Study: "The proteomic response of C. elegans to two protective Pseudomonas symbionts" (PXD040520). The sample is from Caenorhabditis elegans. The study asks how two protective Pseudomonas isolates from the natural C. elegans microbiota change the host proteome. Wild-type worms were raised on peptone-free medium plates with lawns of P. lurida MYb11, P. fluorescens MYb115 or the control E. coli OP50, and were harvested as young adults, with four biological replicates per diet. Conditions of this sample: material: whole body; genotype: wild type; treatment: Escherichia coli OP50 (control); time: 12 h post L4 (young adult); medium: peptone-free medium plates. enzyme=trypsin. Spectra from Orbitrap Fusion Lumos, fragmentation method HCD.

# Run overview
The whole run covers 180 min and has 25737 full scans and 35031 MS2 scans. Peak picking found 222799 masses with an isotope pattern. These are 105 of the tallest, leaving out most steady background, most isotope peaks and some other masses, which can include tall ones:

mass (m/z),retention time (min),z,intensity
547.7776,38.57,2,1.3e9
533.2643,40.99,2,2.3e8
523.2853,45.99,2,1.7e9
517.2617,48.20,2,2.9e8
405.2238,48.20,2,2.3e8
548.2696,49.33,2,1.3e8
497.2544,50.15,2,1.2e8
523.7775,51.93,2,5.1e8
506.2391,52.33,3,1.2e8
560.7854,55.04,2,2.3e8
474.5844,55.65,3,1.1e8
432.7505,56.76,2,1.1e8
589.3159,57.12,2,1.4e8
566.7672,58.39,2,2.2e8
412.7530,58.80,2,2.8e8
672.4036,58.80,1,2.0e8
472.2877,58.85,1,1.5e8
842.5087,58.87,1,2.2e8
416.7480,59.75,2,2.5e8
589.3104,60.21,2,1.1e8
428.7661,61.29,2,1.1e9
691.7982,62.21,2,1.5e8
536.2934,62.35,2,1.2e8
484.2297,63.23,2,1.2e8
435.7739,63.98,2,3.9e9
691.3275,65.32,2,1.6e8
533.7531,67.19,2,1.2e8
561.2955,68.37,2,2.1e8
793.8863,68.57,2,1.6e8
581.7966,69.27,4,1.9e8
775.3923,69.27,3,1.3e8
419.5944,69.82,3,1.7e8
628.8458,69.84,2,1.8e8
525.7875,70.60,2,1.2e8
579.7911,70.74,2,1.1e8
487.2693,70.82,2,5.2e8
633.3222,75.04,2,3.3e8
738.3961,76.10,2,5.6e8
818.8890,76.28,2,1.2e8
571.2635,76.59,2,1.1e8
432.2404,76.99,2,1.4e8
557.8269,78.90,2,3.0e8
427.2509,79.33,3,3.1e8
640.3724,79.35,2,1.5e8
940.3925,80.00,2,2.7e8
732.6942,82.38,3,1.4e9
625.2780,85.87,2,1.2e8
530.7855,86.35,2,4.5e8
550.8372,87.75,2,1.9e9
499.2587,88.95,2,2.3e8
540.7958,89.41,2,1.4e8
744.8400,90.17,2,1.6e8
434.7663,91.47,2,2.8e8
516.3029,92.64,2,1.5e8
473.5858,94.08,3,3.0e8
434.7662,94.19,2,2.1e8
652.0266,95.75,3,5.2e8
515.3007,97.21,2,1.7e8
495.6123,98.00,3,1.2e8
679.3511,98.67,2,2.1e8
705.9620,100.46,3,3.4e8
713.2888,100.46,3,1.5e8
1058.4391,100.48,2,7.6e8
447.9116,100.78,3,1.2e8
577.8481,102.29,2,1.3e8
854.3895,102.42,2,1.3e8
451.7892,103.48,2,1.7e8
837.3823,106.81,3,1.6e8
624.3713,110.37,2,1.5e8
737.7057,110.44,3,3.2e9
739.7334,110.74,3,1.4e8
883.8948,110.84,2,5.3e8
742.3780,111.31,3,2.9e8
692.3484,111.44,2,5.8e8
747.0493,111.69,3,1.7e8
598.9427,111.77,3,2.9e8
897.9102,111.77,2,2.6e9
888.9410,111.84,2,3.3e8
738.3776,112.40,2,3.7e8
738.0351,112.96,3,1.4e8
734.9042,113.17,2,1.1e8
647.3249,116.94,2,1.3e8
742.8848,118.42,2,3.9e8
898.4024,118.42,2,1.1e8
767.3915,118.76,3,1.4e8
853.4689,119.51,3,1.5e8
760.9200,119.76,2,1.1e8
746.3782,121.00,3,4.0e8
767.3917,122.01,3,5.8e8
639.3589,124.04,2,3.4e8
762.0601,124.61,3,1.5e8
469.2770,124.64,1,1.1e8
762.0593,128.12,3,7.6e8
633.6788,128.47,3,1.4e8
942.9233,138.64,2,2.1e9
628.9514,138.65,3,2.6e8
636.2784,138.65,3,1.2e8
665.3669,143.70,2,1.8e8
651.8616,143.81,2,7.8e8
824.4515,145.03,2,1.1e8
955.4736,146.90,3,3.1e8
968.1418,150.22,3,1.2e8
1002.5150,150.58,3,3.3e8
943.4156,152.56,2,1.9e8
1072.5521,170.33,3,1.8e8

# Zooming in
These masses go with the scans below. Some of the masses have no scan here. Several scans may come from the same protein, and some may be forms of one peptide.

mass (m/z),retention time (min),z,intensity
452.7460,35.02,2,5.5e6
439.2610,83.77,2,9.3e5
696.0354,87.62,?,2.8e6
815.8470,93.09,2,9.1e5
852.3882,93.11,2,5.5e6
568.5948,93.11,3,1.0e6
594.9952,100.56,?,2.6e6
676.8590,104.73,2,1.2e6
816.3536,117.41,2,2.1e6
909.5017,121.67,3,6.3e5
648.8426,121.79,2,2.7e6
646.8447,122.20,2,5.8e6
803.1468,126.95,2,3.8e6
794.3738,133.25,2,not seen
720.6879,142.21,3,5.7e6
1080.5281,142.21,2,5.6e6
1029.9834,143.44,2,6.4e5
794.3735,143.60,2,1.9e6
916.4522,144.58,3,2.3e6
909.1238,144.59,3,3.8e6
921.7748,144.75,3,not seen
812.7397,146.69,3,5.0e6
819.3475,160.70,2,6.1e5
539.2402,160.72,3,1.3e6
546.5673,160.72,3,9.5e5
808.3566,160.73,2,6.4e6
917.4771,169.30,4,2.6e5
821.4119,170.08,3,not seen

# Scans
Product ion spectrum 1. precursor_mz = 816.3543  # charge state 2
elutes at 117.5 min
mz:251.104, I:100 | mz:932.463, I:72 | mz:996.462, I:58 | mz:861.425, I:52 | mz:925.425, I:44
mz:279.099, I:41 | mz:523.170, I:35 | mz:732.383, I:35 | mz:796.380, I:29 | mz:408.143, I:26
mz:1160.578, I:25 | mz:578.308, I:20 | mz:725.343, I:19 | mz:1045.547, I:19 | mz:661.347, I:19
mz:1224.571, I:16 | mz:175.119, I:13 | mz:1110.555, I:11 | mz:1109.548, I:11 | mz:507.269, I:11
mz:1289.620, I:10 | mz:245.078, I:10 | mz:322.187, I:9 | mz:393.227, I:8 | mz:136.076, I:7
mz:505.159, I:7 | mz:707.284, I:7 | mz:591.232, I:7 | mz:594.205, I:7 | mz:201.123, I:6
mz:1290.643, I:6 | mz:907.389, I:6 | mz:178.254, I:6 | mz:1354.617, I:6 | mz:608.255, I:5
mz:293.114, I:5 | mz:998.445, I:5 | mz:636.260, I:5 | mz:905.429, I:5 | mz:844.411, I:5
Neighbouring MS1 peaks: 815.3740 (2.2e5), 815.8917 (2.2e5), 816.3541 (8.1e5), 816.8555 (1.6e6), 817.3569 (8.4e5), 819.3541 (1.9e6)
Putative peptide: DYEDLAEAM[+15.9949]ANAFR
Assignment confidence: very high, 99%
Protein: V-type proton ATPase catalytic subunit A (vha-13, Q9XW92)
Ion assignments:
175.119 → y1
322.187 → y2
393.227 → y3
507.269 → y4
578.308 → y5
725.343 → y6
796.380 → y7
925.425 → y8
996.462 → y9
1109.548 → y10
1224.571 → y11
279.099 → b2
408.143 → b3
523.170 → b4
636.260 → b5
707.284 → b6
661.347 → y6-CH4SO
732.383 → y7-CH4SO
861.425 → y8-CH4SO
932.463 → y9-CH4SO
1045.547 → y10-CH4SO
1160.578 → y11-CH4SO
1289.620 → y12-CH4SO
505.159 → b4-H2O
251.104 → a2
608.255 → a5
245.078 → internal ED
293.114 → internal YE
136.076 → immonium Y
1110.555 → y10 M+1

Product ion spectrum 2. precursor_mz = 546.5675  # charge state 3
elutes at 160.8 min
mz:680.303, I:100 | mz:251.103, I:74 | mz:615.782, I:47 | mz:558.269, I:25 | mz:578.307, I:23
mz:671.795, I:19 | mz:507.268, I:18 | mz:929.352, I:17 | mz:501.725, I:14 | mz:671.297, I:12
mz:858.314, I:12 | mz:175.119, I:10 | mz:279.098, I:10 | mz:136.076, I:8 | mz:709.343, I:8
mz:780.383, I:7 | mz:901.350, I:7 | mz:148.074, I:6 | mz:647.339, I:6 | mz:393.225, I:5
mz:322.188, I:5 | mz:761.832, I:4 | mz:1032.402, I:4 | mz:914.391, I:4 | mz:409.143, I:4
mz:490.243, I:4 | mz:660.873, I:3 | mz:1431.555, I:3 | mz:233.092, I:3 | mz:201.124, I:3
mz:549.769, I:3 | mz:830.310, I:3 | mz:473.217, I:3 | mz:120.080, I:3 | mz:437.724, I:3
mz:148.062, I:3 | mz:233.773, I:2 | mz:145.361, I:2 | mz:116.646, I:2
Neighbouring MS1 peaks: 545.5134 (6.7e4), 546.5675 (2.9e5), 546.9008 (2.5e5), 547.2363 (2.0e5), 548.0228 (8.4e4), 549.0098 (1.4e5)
Relative to scan 1, the neutral mass is about 5.99 Da heavier. Shared peaks include scan 1's b2, y1, y2, y3, y4 and y5.
Putative peptide: DYEDLAEAMANAFR + a sodium ion in place of a proton (+21.982 Da) (site open)
Assignment confidence: high, 90%
Protein: V-type proton ATPase catalytic subunit A (vha-13, Q9XW92)
Ion assignments:
175.119 → y1
322.188 → y2
393.225 → y3
507.268 → y4
578.307 → y5
709.343 → y6
780.383 → y7
501.725 → y9++
558.269 → y10++
615.782 → y11++
680.303 → y12++
761.832 → y13++
279.098 → b2
858.314 → b7
929.352 → b8
490.243 → y4-NH3
671.297 → y12-H2O++
671.795 → y12-NH3++
251.103 → a2
120.080 → immonium F
136.076 → immonium Y

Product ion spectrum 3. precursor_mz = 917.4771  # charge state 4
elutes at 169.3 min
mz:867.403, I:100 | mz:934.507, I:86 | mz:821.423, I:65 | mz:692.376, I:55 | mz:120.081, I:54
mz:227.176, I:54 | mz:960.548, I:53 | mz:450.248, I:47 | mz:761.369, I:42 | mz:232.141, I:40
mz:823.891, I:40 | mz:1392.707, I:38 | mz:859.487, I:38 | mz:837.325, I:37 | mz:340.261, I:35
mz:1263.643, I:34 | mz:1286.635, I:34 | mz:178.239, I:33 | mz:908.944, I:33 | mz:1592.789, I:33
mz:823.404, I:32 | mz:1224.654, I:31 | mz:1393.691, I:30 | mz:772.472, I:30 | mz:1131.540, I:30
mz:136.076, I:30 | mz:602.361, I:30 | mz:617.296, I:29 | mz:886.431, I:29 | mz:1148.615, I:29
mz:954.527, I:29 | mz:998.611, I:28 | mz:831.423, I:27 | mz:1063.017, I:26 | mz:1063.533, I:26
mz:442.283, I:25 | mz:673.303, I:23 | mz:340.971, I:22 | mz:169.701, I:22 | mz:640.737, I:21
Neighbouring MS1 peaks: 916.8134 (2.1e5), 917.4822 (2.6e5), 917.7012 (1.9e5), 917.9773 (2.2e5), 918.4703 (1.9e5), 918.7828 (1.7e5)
Putative peptide: ILLPPSAC[+57.0215]GTITFVAPSGQYTVEDTLLELEFAGR via the M+1 peak
Assignment confidence: high, 90%
Protein: V-type proton ATPase catalytic subunit A (vha-13, Q9XW92)
Ion assignments:
232.141 → y2
450.248 → y4
692.376 → y6
821.423 → y7
934.507 → y8
1148.615 → y10
1263.643 → y11
1392.707 → y12
1592.789 → y14
1063.017 → y19++
227.176 → b2
340.261 → b3
1224.654 → b12
120.081 → immonium F
136.076 → immonium Y

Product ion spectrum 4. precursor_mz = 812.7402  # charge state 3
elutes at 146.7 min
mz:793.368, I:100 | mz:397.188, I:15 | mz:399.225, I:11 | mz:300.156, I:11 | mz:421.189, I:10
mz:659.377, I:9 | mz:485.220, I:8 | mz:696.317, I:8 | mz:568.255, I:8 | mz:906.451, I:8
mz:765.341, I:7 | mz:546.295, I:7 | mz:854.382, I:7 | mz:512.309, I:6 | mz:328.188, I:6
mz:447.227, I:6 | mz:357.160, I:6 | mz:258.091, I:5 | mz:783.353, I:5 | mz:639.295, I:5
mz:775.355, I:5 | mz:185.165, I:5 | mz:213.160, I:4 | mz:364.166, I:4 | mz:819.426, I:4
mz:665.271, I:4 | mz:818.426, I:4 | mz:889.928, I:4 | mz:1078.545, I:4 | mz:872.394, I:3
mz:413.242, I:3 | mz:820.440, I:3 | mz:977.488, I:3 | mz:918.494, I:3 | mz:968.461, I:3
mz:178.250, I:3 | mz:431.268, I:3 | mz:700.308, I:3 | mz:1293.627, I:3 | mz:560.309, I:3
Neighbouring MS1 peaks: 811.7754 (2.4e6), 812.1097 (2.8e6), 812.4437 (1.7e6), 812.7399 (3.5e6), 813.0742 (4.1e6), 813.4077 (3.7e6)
Putative peptide: VLDALFPC[+57.0215]VQGGTTAIPGAFGC[+57.0215]GK
Assignment confidence: very high, 99%
Protein: V-type proton ATPase catalytic subunit A (vha-13, Q9XW92)
Ion assignments:
364.166 → y3
421.189 → y4
568.255 → y5
639.295 → y6
696.317 → y7
793.368 → y8
397.188 → y8++
906.451 → y9
977.488 → y10
1078.545 → y11
1293.627 → y14
213.160 → b2
328.188 → b3
399.225 → b4
512.309 → b5
659.377 → b6
185.165 → a2
258.091 → internal PC[+57.0215]
300.156 → internal LDA
357.160 → internal PC[+57.0215]V
413.242 → internal LDAL
447.227 → internal DALF
485.220 → internal PC[+57.0215]VQ

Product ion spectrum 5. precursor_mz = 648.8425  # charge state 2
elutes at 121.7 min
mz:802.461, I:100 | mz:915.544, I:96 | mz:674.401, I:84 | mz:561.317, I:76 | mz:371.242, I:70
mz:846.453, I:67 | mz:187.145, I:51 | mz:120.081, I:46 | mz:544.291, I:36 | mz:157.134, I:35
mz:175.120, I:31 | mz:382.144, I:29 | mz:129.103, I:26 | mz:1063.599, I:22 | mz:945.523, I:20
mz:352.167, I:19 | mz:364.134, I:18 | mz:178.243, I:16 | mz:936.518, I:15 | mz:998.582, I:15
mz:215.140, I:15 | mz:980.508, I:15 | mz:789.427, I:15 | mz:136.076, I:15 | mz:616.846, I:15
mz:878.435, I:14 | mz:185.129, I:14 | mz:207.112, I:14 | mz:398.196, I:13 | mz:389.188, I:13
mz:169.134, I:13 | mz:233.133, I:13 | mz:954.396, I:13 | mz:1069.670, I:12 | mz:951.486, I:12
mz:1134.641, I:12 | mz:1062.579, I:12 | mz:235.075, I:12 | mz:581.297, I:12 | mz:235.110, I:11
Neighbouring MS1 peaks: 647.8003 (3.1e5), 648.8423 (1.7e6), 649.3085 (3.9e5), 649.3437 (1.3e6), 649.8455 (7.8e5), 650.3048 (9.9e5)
Putative peptide: FSM[+15.9949]LQIW[+3.9949]PVR
Assignment confidence: high, 90%
Protein: V-type proton ATPase catalytic subunit A (vha-13, Q9XW92)
Ion assignments:
175.120 → y1
371.242 → y3
561.317 → y4
674.401 → y5
802.461 → y6
915.544 → y7
1062.579 → y8
235.110 → b2
382.144 → b3
544.291 → y4-NH3
998.582 → y8-CH4SO
364.134 → b3-H2O
207.112 → a2
616.846 → parent-CH4SO++
235.075 → internal SM[+15.9949]
389.188 → internal M[+15.9949]LQ
120.081 → immonium F

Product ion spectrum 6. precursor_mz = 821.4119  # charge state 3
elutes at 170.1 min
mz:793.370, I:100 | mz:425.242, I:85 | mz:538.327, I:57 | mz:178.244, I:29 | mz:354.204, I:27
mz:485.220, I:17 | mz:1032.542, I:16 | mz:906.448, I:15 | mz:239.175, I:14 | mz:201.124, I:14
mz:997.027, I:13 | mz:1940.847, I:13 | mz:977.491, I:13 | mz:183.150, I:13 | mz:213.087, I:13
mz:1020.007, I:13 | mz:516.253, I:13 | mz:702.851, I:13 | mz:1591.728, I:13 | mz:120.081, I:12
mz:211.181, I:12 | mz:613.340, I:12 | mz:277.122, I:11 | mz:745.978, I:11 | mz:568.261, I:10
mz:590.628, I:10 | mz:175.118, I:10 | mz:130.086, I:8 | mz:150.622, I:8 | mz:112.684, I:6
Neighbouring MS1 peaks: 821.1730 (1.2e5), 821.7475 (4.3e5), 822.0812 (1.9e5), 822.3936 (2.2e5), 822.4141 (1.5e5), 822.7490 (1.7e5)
Putative peptide: [+26.0157]-VLDALFPC[+57.0215]VQGGTTAIPGAFGC[+57.0215]GK
Assignment confidence: low, 40%
Protein: V-type proton ATPase catalytic subunit A (vha-13, Q9XW92), if the peptide is right
Ion assignments:
568.261 → y5
793.370 → y8
906.448 → y9
977.491 → y10
239.175 → b2
354.204 → b3
425.242 → b4
538.327 → b5
130.086 → y1-NH3
211.181 → a2
485.220 → internal PC[+57.0215]VQ
120.081 → immonium F

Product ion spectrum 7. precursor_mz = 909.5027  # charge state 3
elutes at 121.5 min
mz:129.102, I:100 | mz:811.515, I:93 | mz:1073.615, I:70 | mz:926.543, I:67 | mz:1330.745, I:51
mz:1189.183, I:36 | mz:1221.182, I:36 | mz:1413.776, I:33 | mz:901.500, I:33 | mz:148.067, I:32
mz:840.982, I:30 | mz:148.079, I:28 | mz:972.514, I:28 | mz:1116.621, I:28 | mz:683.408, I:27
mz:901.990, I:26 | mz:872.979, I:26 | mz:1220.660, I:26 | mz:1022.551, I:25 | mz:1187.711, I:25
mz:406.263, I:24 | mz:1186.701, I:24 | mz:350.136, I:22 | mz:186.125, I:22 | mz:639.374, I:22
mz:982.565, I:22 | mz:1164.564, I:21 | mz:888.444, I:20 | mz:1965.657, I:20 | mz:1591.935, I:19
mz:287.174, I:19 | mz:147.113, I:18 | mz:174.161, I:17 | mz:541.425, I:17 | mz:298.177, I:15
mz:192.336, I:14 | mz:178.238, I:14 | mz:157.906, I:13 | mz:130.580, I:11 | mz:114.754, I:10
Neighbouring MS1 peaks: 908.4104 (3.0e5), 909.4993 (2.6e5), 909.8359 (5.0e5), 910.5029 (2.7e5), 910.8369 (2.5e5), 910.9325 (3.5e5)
Putative peptide: TGKPLSVELGPGIM[+15.9949]GSIFDGIQRPLK
Assignment confidence: high, 90%
Protein: V-type proton ATPase catalytic subunit A (vha-13, Q9XW92)
Ion assignments:
147.113 → y1
811.515 → y7
406.263 → y7++
926.543 → y8
1073.615 → y9
1186.701 → y10
1330.745 → y12
872.979 → y16++
901.500 → y17++
1022.551 → y19++
1220.660 → y23++
287.174 → b3
683.408 → b7
982.565 → b10
129.102 → y1-H2O
840.982 → y16-CH4SO++
186.125 → internal GK
298.177 → internal PLS
639.374 → internal PLSVEL
1187.711 → y10 M+1

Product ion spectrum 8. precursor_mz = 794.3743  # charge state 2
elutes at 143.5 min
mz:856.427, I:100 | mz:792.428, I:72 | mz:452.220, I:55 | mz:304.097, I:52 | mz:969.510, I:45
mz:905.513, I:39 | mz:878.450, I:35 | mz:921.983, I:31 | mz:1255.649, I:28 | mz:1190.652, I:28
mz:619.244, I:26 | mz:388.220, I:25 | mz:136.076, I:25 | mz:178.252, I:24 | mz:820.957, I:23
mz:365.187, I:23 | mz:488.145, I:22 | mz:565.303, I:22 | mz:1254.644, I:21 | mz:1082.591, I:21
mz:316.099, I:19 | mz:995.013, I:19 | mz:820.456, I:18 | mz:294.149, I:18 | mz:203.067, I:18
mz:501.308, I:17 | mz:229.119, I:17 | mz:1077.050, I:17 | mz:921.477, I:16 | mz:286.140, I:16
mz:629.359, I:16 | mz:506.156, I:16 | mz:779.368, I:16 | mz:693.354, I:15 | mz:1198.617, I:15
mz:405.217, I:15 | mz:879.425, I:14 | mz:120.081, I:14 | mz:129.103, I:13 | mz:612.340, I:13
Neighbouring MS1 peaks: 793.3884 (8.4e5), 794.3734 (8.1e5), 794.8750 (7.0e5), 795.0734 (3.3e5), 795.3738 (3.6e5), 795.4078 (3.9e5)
Putative peptide: DSMGDLIYQLSAM[+15.9949]K
Assignment confidence: very high, 99%
Protein: V-type proton ATPase catalytic subunit A (vha-13, Q9XW92)
Ion assignments:
294.149 → y2
365.187 → y3
452.220 → y4
565.303 → y5
693.354 → y6
856.427 → y7
969.510 → y8
1082.591 → y9
1254.644 → y11
203.067 → b2
506.156 → b5
619.244 → b6
129.103 → y1-H2O
388.220 → y4-CH4SO
501.308 → y5-CH4SO
629.359 → y6-CH4SO
792.428 → y7-CH4SO
905.513 → y8-CH4SO
1190.652 → y11-CH4SO
316.099 → b3-H2O
488.145 → b5-H2O
229.119 → internal DL
286.140 → internal GDL
304.097 → internal MGD
405.217 → internal IYQ
136.076 → immonium Y
1255.649 → y11 M+1

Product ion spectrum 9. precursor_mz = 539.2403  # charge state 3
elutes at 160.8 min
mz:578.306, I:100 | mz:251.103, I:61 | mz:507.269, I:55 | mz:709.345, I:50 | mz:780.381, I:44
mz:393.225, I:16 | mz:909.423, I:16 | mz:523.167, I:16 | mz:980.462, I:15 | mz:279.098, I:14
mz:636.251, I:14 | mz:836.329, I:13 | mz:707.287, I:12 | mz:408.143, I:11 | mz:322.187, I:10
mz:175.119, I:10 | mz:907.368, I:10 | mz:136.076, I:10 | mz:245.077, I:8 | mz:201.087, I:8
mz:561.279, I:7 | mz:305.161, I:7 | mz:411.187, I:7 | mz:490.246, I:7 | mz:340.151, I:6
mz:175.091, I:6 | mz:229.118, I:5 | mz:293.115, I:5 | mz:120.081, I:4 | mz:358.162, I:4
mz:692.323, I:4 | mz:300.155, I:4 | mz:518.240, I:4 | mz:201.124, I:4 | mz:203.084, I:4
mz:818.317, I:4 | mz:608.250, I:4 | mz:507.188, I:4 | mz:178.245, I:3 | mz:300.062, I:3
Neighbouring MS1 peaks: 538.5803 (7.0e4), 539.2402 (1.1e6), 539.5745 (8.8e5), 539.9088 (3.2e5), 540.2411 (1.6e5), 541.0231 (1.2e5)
Against scan 1, this peptide measures about 15.99 Da lighter. The peaks in common include scan 1's b4, b5, b6, y1, y2, y3, y4 and y5. Moved by the same mass: that scan's y6 to 709.345, y7 to 780.381, y8 to 909.423, y9 to 980.462.
Putative peptide: DYEDLAEAMANAFR
Assignment confidence: very high, 99%
Protein: V-type proton ATPase catalytic subunit A (vha-13, Q9XW92)
Ion assignments:
175.119 → y1
322.187 → y2
393.225 → y3
507.269 → y4
578.306 → y5
709.345 → y6
780.381 → y7
909.423 → y8
980.462 → y9
279.098 → b2
408.143 → b3
523.167 → b4
636.251 → b5
707.287 → b6
836.329 → b7
907.368 → b8
305.161 → y2-NH3
490.246 → y4-NH3
561.279 → y5-NH3
692.323 → y6-NH3
818.317 → b7-H2O
251.103 → a2
175.091 → internal AM-CO
201.087 → internal AE
201.124 → internal DL-CO
203.084 → internal AM
229.118 → internal DL
245.077 → internal ED
293.115 → internal YE
300.155 → internal DLA
340.151 → internal EDL-H2O
358.162 → internal EDL
120.081 → immonium F
136.076 → immonium Y

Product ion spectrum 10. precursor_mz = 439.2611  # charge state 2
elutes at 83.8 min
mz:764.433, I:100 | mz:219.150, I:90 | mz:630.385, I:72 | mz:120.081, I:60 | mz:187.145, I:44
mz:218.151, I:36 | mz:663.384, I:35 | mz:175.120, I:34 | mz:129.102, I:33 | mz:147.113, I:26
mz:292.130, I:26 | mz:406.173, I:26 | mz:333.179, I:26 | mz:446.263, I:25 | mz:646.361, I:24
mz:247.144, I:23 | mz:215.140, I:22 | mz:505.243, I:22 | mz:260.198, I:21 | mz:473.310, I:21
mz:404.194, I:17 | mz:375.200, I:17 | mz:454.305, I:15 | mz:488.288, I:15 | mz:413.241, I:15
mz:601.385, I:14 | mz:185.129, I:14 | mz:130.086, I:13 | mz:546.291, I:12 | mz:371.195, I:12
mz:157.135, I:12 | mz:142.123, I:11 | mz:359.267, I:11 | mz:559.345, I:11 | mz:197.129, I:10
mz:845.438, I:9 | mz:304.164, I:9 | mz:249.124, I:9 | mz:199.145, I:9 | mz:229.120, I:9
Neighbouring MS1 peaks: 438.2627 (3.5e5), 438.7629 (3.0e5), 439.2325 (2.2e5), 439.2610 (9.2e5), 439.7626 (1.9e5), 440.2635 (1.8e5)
Putative peptide: ITW[+3.9949]NVIK
Assignment confidence: high, 90%
Protein: V-type proton ATPase catalytic subunit A (vha-13, Q9XW92)
Ion assignments:
147.113 → y1
260.198 → y2
359.267 → y3
473.310 → y4
663.384 → y5
764.433 → y6
215.140 → b2
129.102 → y1-H2O
130.086 → y1-NH3
646.361 → y5-NH3
197.129 → b2-H2O
187.145 → a2
404.194 → internal W[+3.9949]NV
406.173 → internal TW[+3.9949]N
505.243 → internal TW[+3.9949]NV

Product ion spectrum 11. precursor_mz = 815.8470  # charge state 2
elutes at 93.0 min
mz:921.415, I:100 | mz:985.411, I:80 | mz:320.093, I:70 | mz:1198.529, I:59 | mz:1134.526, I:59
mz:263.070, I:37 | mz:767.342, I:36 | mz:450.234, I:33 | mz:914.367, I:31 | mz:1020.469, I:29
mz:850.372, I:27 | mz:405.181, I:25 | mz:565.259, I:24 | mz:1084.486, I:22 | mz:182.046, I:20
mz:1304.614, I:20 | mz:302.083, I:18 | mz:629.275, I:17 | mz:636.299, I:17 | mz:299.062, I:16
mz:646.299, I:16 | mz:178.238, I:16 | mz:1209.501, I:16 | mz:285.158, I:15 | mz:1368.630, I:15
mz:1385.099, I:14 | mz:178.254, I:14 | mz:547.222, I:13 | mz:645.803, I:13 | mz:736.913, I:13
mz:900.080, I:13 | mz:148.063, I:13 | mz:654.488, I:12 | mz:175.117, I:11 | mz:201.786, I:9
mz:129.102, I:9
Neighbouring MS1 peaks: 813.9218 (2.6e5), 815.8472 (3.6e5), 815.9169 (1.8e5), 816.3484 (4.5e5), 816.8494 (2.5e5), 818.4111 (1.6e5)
Putative peptide: DM[+15.9949]GLNVAM[+15.9949]MADSTSR
Assignment confidence: very high, 98%
Protein: V-type proton ATPase catalytic subunit A (vha-13, Q9XW92)
Ion assignments:
175.117 → y1
450.234 → y4
565.259 → y5
636.299 → y6
767.342 → y7
914.367 → y8
985.411 → y9
1084.486 → y10
1198.529 → y11
1368.630 → y13
263.070 → b2
320.093 → b3
547.222 → b5
646.299 → b6
850.372 → y8-CH4SO
921.415 → y9-CH4SO
1134.526 → y11-CH4SO
302.083 → b3-H2O
285.158 → internal GLN

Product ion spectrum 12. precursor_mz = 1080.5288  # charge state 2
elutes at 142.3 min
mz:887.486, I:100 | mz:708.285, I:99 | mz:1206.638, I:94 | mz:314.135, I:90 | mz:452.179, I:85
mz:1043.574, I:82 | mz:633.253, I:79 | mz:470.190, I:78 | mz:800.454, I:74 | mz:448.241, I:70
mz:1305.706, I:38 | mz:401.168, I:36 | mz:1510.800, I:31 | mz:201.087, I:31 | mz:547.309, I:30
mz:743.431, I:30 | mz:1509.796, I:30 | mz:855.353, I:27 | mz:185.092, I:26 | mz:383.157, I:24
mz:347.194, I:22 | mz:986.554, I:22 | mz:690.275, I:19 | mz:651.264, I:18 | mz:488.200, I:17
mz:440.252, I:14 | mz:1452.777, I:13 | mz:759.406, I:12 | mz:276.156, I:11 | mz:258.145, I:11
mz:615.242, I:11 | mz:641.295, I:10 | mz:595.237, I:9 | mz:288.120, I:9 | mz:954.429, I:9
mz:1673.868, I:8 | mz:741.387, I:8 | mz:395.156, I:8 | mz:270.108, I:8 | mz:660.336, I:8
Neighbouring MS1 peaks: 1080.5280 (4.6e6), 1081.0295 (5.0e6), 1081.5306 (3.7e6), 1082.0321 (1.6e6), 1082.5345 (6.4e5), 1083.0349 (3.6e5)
Putative peptide: [+42.0106]-AAESSYGFVYGVSGPVVTAEK
Assignment confidence: very high, 99%
Protein: V-type proton ATPase catalytic subunit A (vha-13, Q9XW92)
Ion assignments:
276.156 → y2
347.194 → y3
448.241 → y4
547.309 → y5
743.431 → y7
800.454 → y8
887.486 → y9
986.554 → y10
1043.574 → y11
1206.638 → y12
1305.706 → y13
1452.777 → y14
1509.796 → y15
185.092 → b2
314.135 → b3
401.168 → b4
488.200 → b5
651.264 → b6
708.285 → b7
855.353 → b8
954.429 → b9
258.145 → y2-H2O
383.157 → b4-H2O
470.190 → b5-H2O
633.253 → b6-H2O
690.275 → b7-H2O
201.087 → internal AE
270.108 → internal AES-H2O
288.120 → internal AES
395.156 → internal SSYG
1510.800 → y15 M+1

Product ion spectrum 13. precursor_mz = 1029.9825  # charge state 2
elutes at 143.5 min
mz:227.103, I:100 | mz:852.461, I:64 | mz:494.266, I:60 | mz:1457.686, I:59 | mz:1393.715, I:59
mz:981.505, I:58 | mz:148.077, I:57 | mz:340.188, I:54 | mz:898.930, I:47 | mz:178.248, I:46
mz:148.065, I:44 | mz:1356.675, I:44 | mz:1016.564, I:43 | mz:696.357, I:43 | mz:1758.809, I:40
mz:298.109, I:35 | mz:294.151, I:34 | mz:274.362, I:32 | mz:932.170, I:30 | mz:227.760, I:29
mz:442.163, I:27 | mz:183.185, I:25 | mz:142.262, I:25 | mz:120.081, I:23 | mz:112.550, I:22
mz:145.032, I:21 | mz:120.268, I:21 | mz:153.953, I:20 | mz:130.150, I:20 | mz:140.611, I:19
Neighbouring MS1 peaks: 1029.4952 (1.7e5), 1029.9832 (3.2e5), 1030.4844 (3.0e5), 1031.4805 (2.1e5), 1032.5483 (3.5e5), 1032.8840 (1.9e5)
Putative peptide: DFPELTM[+15.9949]EVEGVTTSIM[+15.9949]K
Assignment confidence: high, 90%
Protein: V-type proton ATPase catalytic subunit A (vha-13, Q9XW92)
Ion assignments:
294.151 → y2
494.266 → y4
696.357 → y6
852.461 → y8
981.505 → y9
1457.686 → y13
898.930 → y16++
1016.564 → y10-CH4SO
340.188 → internal PEL
120.081 → immonium F

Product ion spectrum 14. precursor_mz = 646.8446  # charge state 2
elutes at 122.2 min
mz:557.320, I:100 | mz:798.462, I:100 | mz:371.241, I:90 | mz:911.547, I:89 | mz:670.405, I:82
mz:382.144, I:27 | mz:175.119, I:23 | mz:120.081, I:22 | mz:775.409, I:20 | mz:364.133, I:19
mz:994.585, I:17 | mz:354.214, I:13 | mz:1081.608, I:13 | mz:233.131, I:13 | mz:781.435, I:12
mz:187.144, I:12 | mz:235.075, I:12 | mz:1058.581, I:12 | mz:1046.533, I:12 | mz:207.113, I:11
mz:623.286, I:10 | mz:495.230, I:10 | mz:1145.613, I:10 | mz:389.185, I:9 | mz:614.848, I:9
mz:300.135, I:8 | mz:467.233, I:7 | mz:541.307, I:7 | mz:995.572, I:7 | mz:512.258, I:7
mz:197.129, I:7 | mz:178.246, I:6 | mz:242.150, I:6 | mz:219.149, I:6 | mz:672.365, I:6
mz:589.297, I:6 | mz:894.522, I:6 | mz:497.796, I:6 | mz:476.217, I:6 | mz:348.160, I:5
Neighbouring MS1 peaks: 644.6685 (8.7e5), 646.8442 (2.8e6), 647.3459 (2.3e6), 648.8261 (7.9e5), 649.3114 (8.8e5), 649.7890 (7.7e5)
Relative to scan 5, the neutral mass is about 4.00 Da lighter. The peaks in common include that scan's b3, y1 and y3. Moved by the same mass: that scan's y4 to 557.320, y5 to 670.405, y6 to 798.462, y7 to 911.547, y8 to 1058.581.
Putative peptide: FSM[+15.9949]LQIWPVR
Assignment confidence: very high, 99%
Protein: V-type proton ATPase catalytic subunit A (vha-13, Q9XW92)
Ion assignments:
175.119 → y1
371.241 → y3
557.320 → y4
670.405 → y5
798.462 → y6
911.547 → y7
1058.581 → y8
1145.613 → y9
382.144 → b3
495.230 → b4
623.286 → b5
354.214 → y3-NH3
781.435 → y6-NH3
894.522 → y7-NH3
994.585 → y8-CH4SO
364.133 → b3-H2O
207.113 → a2
467.233 → a4
614.848 → parent-CH4SO++
197.129 → internal PV
235.075 → internal SM[+15.9949]
242.150 → internal LQ
348.160 → internal SM[+15.9949]L
389.185 → internal M[+15.9949]LQ
476.217 → internal SM[+15.9949]LQ
120.081 → immonium F

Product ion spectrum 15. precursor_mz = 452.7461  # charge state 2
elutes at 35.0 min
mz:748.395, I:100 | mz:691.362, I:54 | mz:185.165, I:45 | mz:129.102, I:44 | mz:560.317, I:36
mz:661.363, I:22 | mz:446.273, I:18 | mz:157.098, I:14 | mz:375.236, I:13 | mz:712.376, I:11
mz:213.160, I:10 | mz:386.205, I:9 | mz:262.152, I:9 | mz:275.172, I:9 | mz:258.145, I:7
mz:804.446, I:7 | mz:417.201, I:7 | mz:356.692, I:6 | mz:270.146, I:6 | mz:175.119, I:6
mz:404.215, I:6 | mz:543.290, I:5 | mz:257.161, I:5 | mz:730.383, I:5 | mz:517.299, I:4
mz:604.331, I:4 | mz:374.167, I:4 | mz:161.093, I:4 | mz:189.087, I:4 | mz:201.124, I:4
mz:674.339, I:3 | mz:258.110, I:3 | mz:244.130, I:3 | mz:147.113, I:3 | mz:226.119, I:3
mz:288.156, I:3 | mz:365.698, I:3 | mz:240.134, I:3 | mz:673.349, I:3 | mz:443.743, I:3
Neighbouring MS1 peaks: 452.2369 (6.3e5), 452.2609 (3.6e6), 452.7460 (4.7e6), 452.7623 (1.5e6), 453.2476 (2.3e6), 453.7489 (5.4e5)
Putative peptide: GVSTNALSR
Assignment confidence: very high, 99%
Protein: V-type proton ATPase catalytic subunit A (vha-13, Q9XW92)
Ion assignments:
175.119 → y1
262.152 → y2
375.236 → y3
446.273 → y4
560.317 → y5
661.363 → y6
748.395 → y7
157.098 → b2
244.130 → b3
543.290 → y5-NH3
365.698 → y7-H2O++
226.119 → b3-H2O
129.102 → a2
443.743 → parent-H2O++
161.093 → internal ST-CO
189.087 → internal ST
201.124 → internal LS
270.146 → internal VST-H2O
288.156 → internal VST
374.167 → internal STNA
386.205 → internal NALS
Further peaks fit a co-eluting peptide: VISSIEQK/2 at m/z 452.26, with y1 147.113, b2 213.160, y2 275.172, y3 404.215, y4 517.299, y5 604.331, y6 691.362, y7 804.446

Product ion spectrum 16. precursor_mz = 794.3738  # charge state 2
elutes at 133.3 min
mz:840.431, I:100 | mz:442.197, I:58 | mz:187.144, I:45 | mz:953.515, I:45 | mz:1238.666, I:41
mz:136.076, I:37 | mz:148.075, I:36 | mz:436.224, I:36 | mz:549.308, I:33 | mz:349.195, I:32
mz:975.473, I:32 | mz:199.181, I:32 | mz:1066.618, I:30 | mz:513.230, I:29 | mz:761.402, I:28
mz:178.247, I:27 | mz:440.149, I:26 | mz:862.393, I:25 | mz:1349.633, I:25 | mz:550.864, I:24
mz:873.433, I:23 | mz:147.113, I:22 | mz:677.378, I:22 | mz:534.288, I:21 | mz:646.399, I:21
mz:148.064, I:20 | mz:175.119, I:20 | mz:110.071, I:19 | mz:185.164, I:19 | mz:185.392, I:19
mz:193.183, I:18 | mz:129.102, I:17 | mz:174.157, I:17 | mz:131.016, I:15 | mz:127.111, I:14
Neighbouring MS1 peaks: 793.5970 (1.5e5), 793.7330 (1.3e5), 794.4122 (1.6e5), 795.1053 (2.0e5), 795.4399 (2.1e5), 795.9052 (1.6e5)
Putative peptide: DSM[+15.9949]GDLIYQLSAMK
Assignment confidence: very high, 99%
Protein: V-type proton ATPase catalytic subunit A (vha-13, Q9XW92)
Ion assignments:
147.113 → y1
349.195 → y3
436.224 → y4
549.308 → y5
840.431 → y7
953.515 → y8
129.102 → y1-H2O
136.076 → immonium Y

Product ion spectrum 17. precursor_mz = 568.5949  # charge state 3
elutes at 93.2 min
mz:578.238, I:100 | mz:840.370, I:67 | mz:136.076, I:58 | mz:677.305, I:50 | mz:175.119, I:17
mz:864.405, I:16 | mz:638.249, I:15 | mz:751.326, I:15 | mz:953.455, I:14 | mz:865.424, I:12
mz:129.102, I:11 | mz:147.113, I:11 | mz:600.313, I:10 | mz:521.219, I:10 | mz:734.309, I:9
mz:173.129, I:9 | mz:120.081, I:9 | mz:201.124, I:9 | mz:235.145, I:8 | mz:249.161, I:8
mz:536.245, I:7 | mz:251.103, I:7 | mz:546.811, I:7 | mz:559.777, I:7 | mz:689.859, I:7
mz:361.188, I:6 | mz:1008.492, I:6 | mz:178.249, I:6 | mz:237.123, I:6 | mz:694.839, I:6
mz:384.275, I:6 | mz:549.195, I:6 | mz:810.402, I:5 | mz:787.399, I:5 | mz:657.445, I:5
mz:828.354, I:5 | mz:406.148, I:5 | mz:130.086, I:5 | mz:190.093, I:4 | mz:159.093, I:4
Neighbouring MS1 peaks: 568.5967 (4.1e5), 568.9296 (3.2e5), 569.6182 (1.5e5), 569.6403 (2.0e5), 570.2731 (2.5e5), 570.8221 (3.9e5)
Putative peptide: YSNSDAIIYVGC[+57.0215]GER
Assignment confidence: very high, 99%
Protein: V-type proton ATPase catalytic subunit A (vha-13, Q9XW92)
Ion assignments:
175.119 → y1
361.188 → y3
521.219 → y4
578.238 → y5
677.305 → y6
840.370 → y7
953.455 → y8
251.103 → b2
638.249 → b6
751.326 → b7
864.405 → b8
549.195 → b5-H2O
734.309 → b7-NH3
136.076 → immonium Y

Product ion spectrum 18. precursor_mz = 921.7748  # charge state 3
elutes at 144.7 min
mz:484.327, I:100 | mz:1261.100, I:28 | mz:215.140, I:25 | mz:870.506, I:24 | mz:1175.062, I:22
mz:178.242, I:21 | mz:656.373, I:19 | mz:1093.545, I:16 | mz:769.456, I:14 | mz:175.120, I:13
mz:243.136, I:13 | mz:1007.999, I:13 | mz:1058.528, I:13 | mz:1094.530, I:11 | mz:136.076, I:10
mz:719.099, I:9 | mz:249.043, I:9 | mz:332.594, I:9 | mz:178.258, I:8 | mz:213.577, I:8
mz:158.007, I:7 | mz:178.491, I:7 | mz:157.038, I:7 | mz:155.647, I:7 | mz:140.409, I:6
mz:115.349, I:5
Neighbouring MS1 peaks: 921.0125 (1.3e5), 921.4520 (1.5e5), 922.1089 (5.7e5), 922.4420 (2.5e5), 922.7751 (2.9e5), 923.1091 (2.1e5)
Putative peptide: LEGDYATIQVYEETSGVTIGDPVLR, carrying a potassium ion in place of a proton (+37.956 Da) at an undetermined site
Assignment confidence: low, 40%
Protein: V-type proton ATPase catalytic subunit A (vha-13, Q9XW92), if the peptide is right
Ion assignments:
175.120 → y1
484.327 → y4
656.373 → y6
769.456 → y7
870.506 → y8
1093.545 → y20++
1175.062 → y21++
1261.100 → y23++
243.136 → b2
215.140 → a2
136.076 → immonium Y

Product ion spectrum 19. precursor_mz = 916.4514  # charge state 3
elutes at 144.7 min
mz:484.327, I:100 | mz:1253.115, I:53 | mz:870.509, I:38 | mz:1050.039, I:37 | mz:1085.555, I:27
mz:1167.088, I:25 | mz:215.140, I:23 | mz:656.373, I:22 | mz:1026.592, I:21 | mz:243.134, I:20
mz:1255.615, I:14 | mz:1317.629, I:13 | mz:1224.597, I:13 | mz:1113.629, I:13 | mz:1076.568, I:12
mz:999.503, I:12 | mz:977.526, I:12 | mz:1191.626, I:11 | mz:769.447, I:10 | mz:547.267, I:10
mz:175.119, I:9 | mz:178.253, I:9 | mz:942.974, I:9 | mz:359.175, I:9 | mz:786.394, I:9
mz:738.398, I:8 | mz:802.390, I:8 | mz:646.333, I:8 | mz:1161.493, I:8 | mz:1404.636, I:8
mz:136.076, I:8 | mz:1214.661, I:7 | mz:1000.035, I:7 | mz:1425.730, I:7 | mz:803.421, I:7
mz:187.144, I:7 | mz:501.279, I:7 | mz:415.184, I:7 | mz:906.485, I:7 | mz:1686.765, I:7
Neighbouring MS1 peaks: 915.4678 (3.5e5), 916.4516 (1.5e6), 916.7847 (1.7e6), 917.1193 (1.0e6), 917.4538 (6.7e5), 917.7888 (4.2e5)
Putative peptide: LEGDYATIQVYEETSGVTIGDPVLR with a sodium ion in place of a proton (+21.982 Da) (unlocalised)
Assignment confidence: high, 90%
Protein: V-type proton ATPase catalytic subunit A (vha-13, Q9XW92)
Ion assignments:
175.119 → y1
484.327 → y4
656.373 → y6
769.447 → y7
870.509 → y8
1026.592 → y10
1113.629 → y11
1214.661 → y12
942.974 → y17++
999.503 → y18++
1050.039 → y19++
1085.555 → y20++
1167.088 → y21++
1224.597 → y22++
1253.115 → y23++
1317.629 → y24++
243.134 → b2
415.184 → b4
1404.636 → b12
1076.568 → y20-H2O++
215.140 → a2
136.076 → immonium Y

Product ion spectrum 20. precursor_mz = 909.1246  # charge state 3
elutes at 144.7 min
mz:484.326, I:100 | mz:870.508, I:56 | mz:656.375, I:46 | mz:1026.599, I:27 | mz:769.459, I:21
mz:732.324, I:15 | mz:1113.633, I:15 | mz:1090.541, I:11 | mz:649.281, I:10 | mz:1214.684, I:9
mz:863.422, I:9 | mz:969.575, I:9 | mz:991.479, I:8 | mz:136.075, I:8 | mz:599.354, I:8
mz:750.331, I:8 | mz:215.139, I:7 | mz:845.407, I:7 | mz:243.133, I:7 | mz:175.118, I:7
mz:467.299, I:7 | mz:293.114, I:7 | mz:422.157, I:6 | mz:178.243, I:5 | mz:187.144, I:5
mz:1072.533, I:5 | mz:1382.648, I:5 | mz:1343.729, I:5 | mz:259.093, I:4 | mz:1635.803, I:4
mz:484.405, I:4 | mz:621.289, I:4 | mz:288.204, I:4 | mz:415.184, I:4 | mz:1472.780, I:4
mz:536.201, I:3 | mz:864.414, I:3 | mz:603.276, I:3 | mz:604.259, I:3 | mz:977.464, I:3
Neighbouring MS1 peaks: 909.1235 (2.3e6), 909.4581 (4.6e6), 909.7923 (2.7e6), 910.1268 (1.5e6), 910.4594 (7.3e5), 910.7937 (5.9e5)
Against scan 19, this peptide measures about 21.98 Da lighter. The peaks in common include scan 19's y1, y4, y6, y7, y8, y10, y11 and y12. Moved by the same mass: that scan's b12 to 1382.648.
Putative peptide: LEGDYATIQVYEETSGVTIGDPVLR
Assignment confidence: very high, 99%
Protein: V-type proton ATPase catalytic subunit A (vha-13, Q9XW92)
Ion assignments:
175.118 → y1
288.204 → y2
484.326 → y4
599.354 → y5
656.375 → y6
769.459 → y7
870.508 → y8
969.575 → y9
1026.599 → y10
1113.633 → y11
1214.684 → y12
1343.729 → y13
1472.780 → y14
1635.803 → y15
243.133 → b2
415.184 → b4
649.281 → b6
750.331 → b7
863.422 → b8
991.479 → b9
1090.541 → b10
1382.648 → b12
467.299 → y4-NH3
732.324 → b7-H2O
845.407 → b8-H2O
1072.533 → b10-H2O
215.139 → a2
621.289 → a6
259.093 → internal EE
293.114 → internal YE
422.157 → internal YEE
136.075 → immonium Y

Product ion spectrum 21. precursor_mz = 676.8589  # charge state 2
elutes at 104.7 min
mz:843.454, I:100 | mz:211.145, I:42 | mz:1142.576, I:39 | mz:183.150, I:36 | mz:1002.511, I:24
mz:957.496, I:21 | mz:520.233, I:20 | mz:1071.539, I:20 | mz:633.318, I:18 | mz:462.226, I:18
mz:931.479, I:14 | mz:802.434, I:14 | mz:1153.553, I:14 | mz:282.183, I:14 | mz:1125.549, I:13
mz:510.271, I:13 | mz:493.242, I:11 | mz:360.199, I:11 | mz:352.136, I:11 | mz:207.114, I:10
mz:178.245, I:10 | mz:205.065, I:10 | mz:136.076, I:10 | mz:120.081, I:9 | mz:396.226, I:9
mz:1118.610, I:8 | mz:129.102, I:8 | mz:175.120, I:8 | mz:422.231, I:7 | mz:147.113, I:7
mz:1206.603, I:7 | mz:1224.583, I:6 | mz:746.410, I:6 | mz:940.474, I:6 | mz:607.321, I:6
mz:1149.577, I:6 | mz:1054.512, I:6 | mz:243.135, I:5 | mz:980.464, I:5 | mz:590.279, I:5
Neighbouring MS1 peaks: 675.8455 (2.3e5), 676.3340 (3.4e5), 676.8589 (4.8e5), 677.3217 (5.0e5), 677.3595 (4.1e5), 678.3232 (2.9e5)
Putative peptide: [+26.0157]-LAANNPLLC[+57.0215]GQR
Assignment confidence: moderate, 80%
Protein: V-type proton ATPase catalytic subunit A (vha-13, Q9XW92), if the peptide is right
Ion assignments:
175.120 → y1
360.199 → y3
520.233 → y4
633.318 → y5
843.454 → y7
422.231 → y7++
957.496 → y8
1071.539 → y9
1142.576 → y10
211.145 → b2
282.183 → b3
396.226 → b4
510.271 → b5
607.321 → b6
940.474 → y8-NH3
1054.512 → y9-NH3
1125.549 → y10-NH3
493.242 → b5-NH3
183.150 → a2

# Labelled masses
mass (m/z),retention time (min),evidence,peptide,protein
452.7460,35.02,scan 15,GVSTNALSR,vha-13
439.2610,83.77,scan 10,ITW[+3.9949]NVIK,vha-13
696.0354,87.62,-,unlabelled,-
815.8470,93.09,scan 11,DM[+15.9949]GLNVAM[+15.9949]MADSTSR,vha-13
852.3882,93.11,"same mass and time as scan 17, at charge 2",YSNSDAIIYVGC[+57.0215]GER,vha-13
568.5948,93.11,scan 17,YSNSDAIIYVGC[+57.0215]GER,vha-13
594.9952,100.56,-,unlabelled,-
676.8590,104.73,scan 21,[+26.0157]-LAANNPLLC[+57.0215]GQR (uncertain),"vha-13, if the peptide is right"
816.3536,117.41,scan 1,DYEDLAEAM[+15.9949]ANAFR,vha-13
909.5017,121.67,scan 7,TGKPLSVELGPGIM[+15.9949]GSIFDGIQRPLK,vha-13
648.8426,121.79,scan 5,FSM[+15.9949]LQIW[+3.9949]PVR,vha-13
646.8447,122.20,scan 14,FSM[+15.9949]LQIWPVR,vha-13
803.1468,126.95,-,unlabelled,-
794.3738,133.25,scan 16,DSM[+15.9949]GDLIYQLSAMK,vha-13
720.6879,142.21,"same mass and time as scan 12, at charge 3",[+42.0106]-AAESSYGFVYGVSGPVVTAEK,vha-13
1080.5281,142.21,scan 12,[+42.0106]-AAESSYGFVYGVSGPVVTAEK,vha-13
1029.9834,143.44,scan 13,DFPELTM[+15.9949]EVEGVTTSIM[+15.9949]K,vha-13
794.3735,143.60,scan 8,DSMGDLIYQLSAM[+15.9949]K,vha-13
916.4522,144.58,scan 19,LEGDYATIQVYEETSGVTIGDPVLR with a sodium ion in place of a proton (+21.982 Da); the site is not settled,vha-13
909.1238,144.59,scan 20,LEGDYATIQVYEETSGVTIGDPVLR,vha-13
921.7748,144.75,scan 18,LEGDYATIQVYEETSGVTIGDPVLR + a potassium ion in place of a proton (+37.956 Da) (site open) (only a guess),"vha-13, if the peptide is right"
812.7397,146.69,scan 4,VLDALFPC[+57.0215]VQGGTTAIPGAFGC[+57.0215]GK,vha-13
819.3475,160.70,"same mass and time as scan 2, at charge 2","DYEDLAEAMANAFR and a sodium ion in place of a proton (+21.982 Da), position not fixed by the fragments",vha-13
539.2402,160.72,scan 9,DYEDLAEAMANAFR,vha-13
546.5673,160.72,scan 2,"DYEDLAEAMANAFR, carrying a sodium ion in place of a proton (+21.982 Da) at an undetermined site",vha-13
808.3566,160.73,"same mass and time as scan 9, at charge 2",DYEDLAEAMANAFR,vha-13
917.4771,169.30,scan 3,ILLPPSAC[+57.0215]GTITFVAPSGQYTVEDTLLELEFAGR via the M+1 peak,vha-13
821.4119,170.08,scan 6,[+26.0157]-VLDALFPC[+57.0215]VQGGTTAIPGAFGC[+57.0215]GK (only a guess),"vha-13, if the peptide is right"

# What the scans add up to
- Scans 1, 2, 3, 4, 5, 7, 8, 9, 10, 11, 12, 13, 14, 15, 16, 17, 19 and 20: 13 peptides of V-type proton ATPase catalytic subunit A (vha-13, Q9XW92). These scans cover residues 2-22, 46-96, 110-118, 155-188, 192-201, 222-245, 255-269, 279-296, 328-342, 554-574 and 589-602 of its 606 residues. Scans 6, 18 and 21 may belong here too.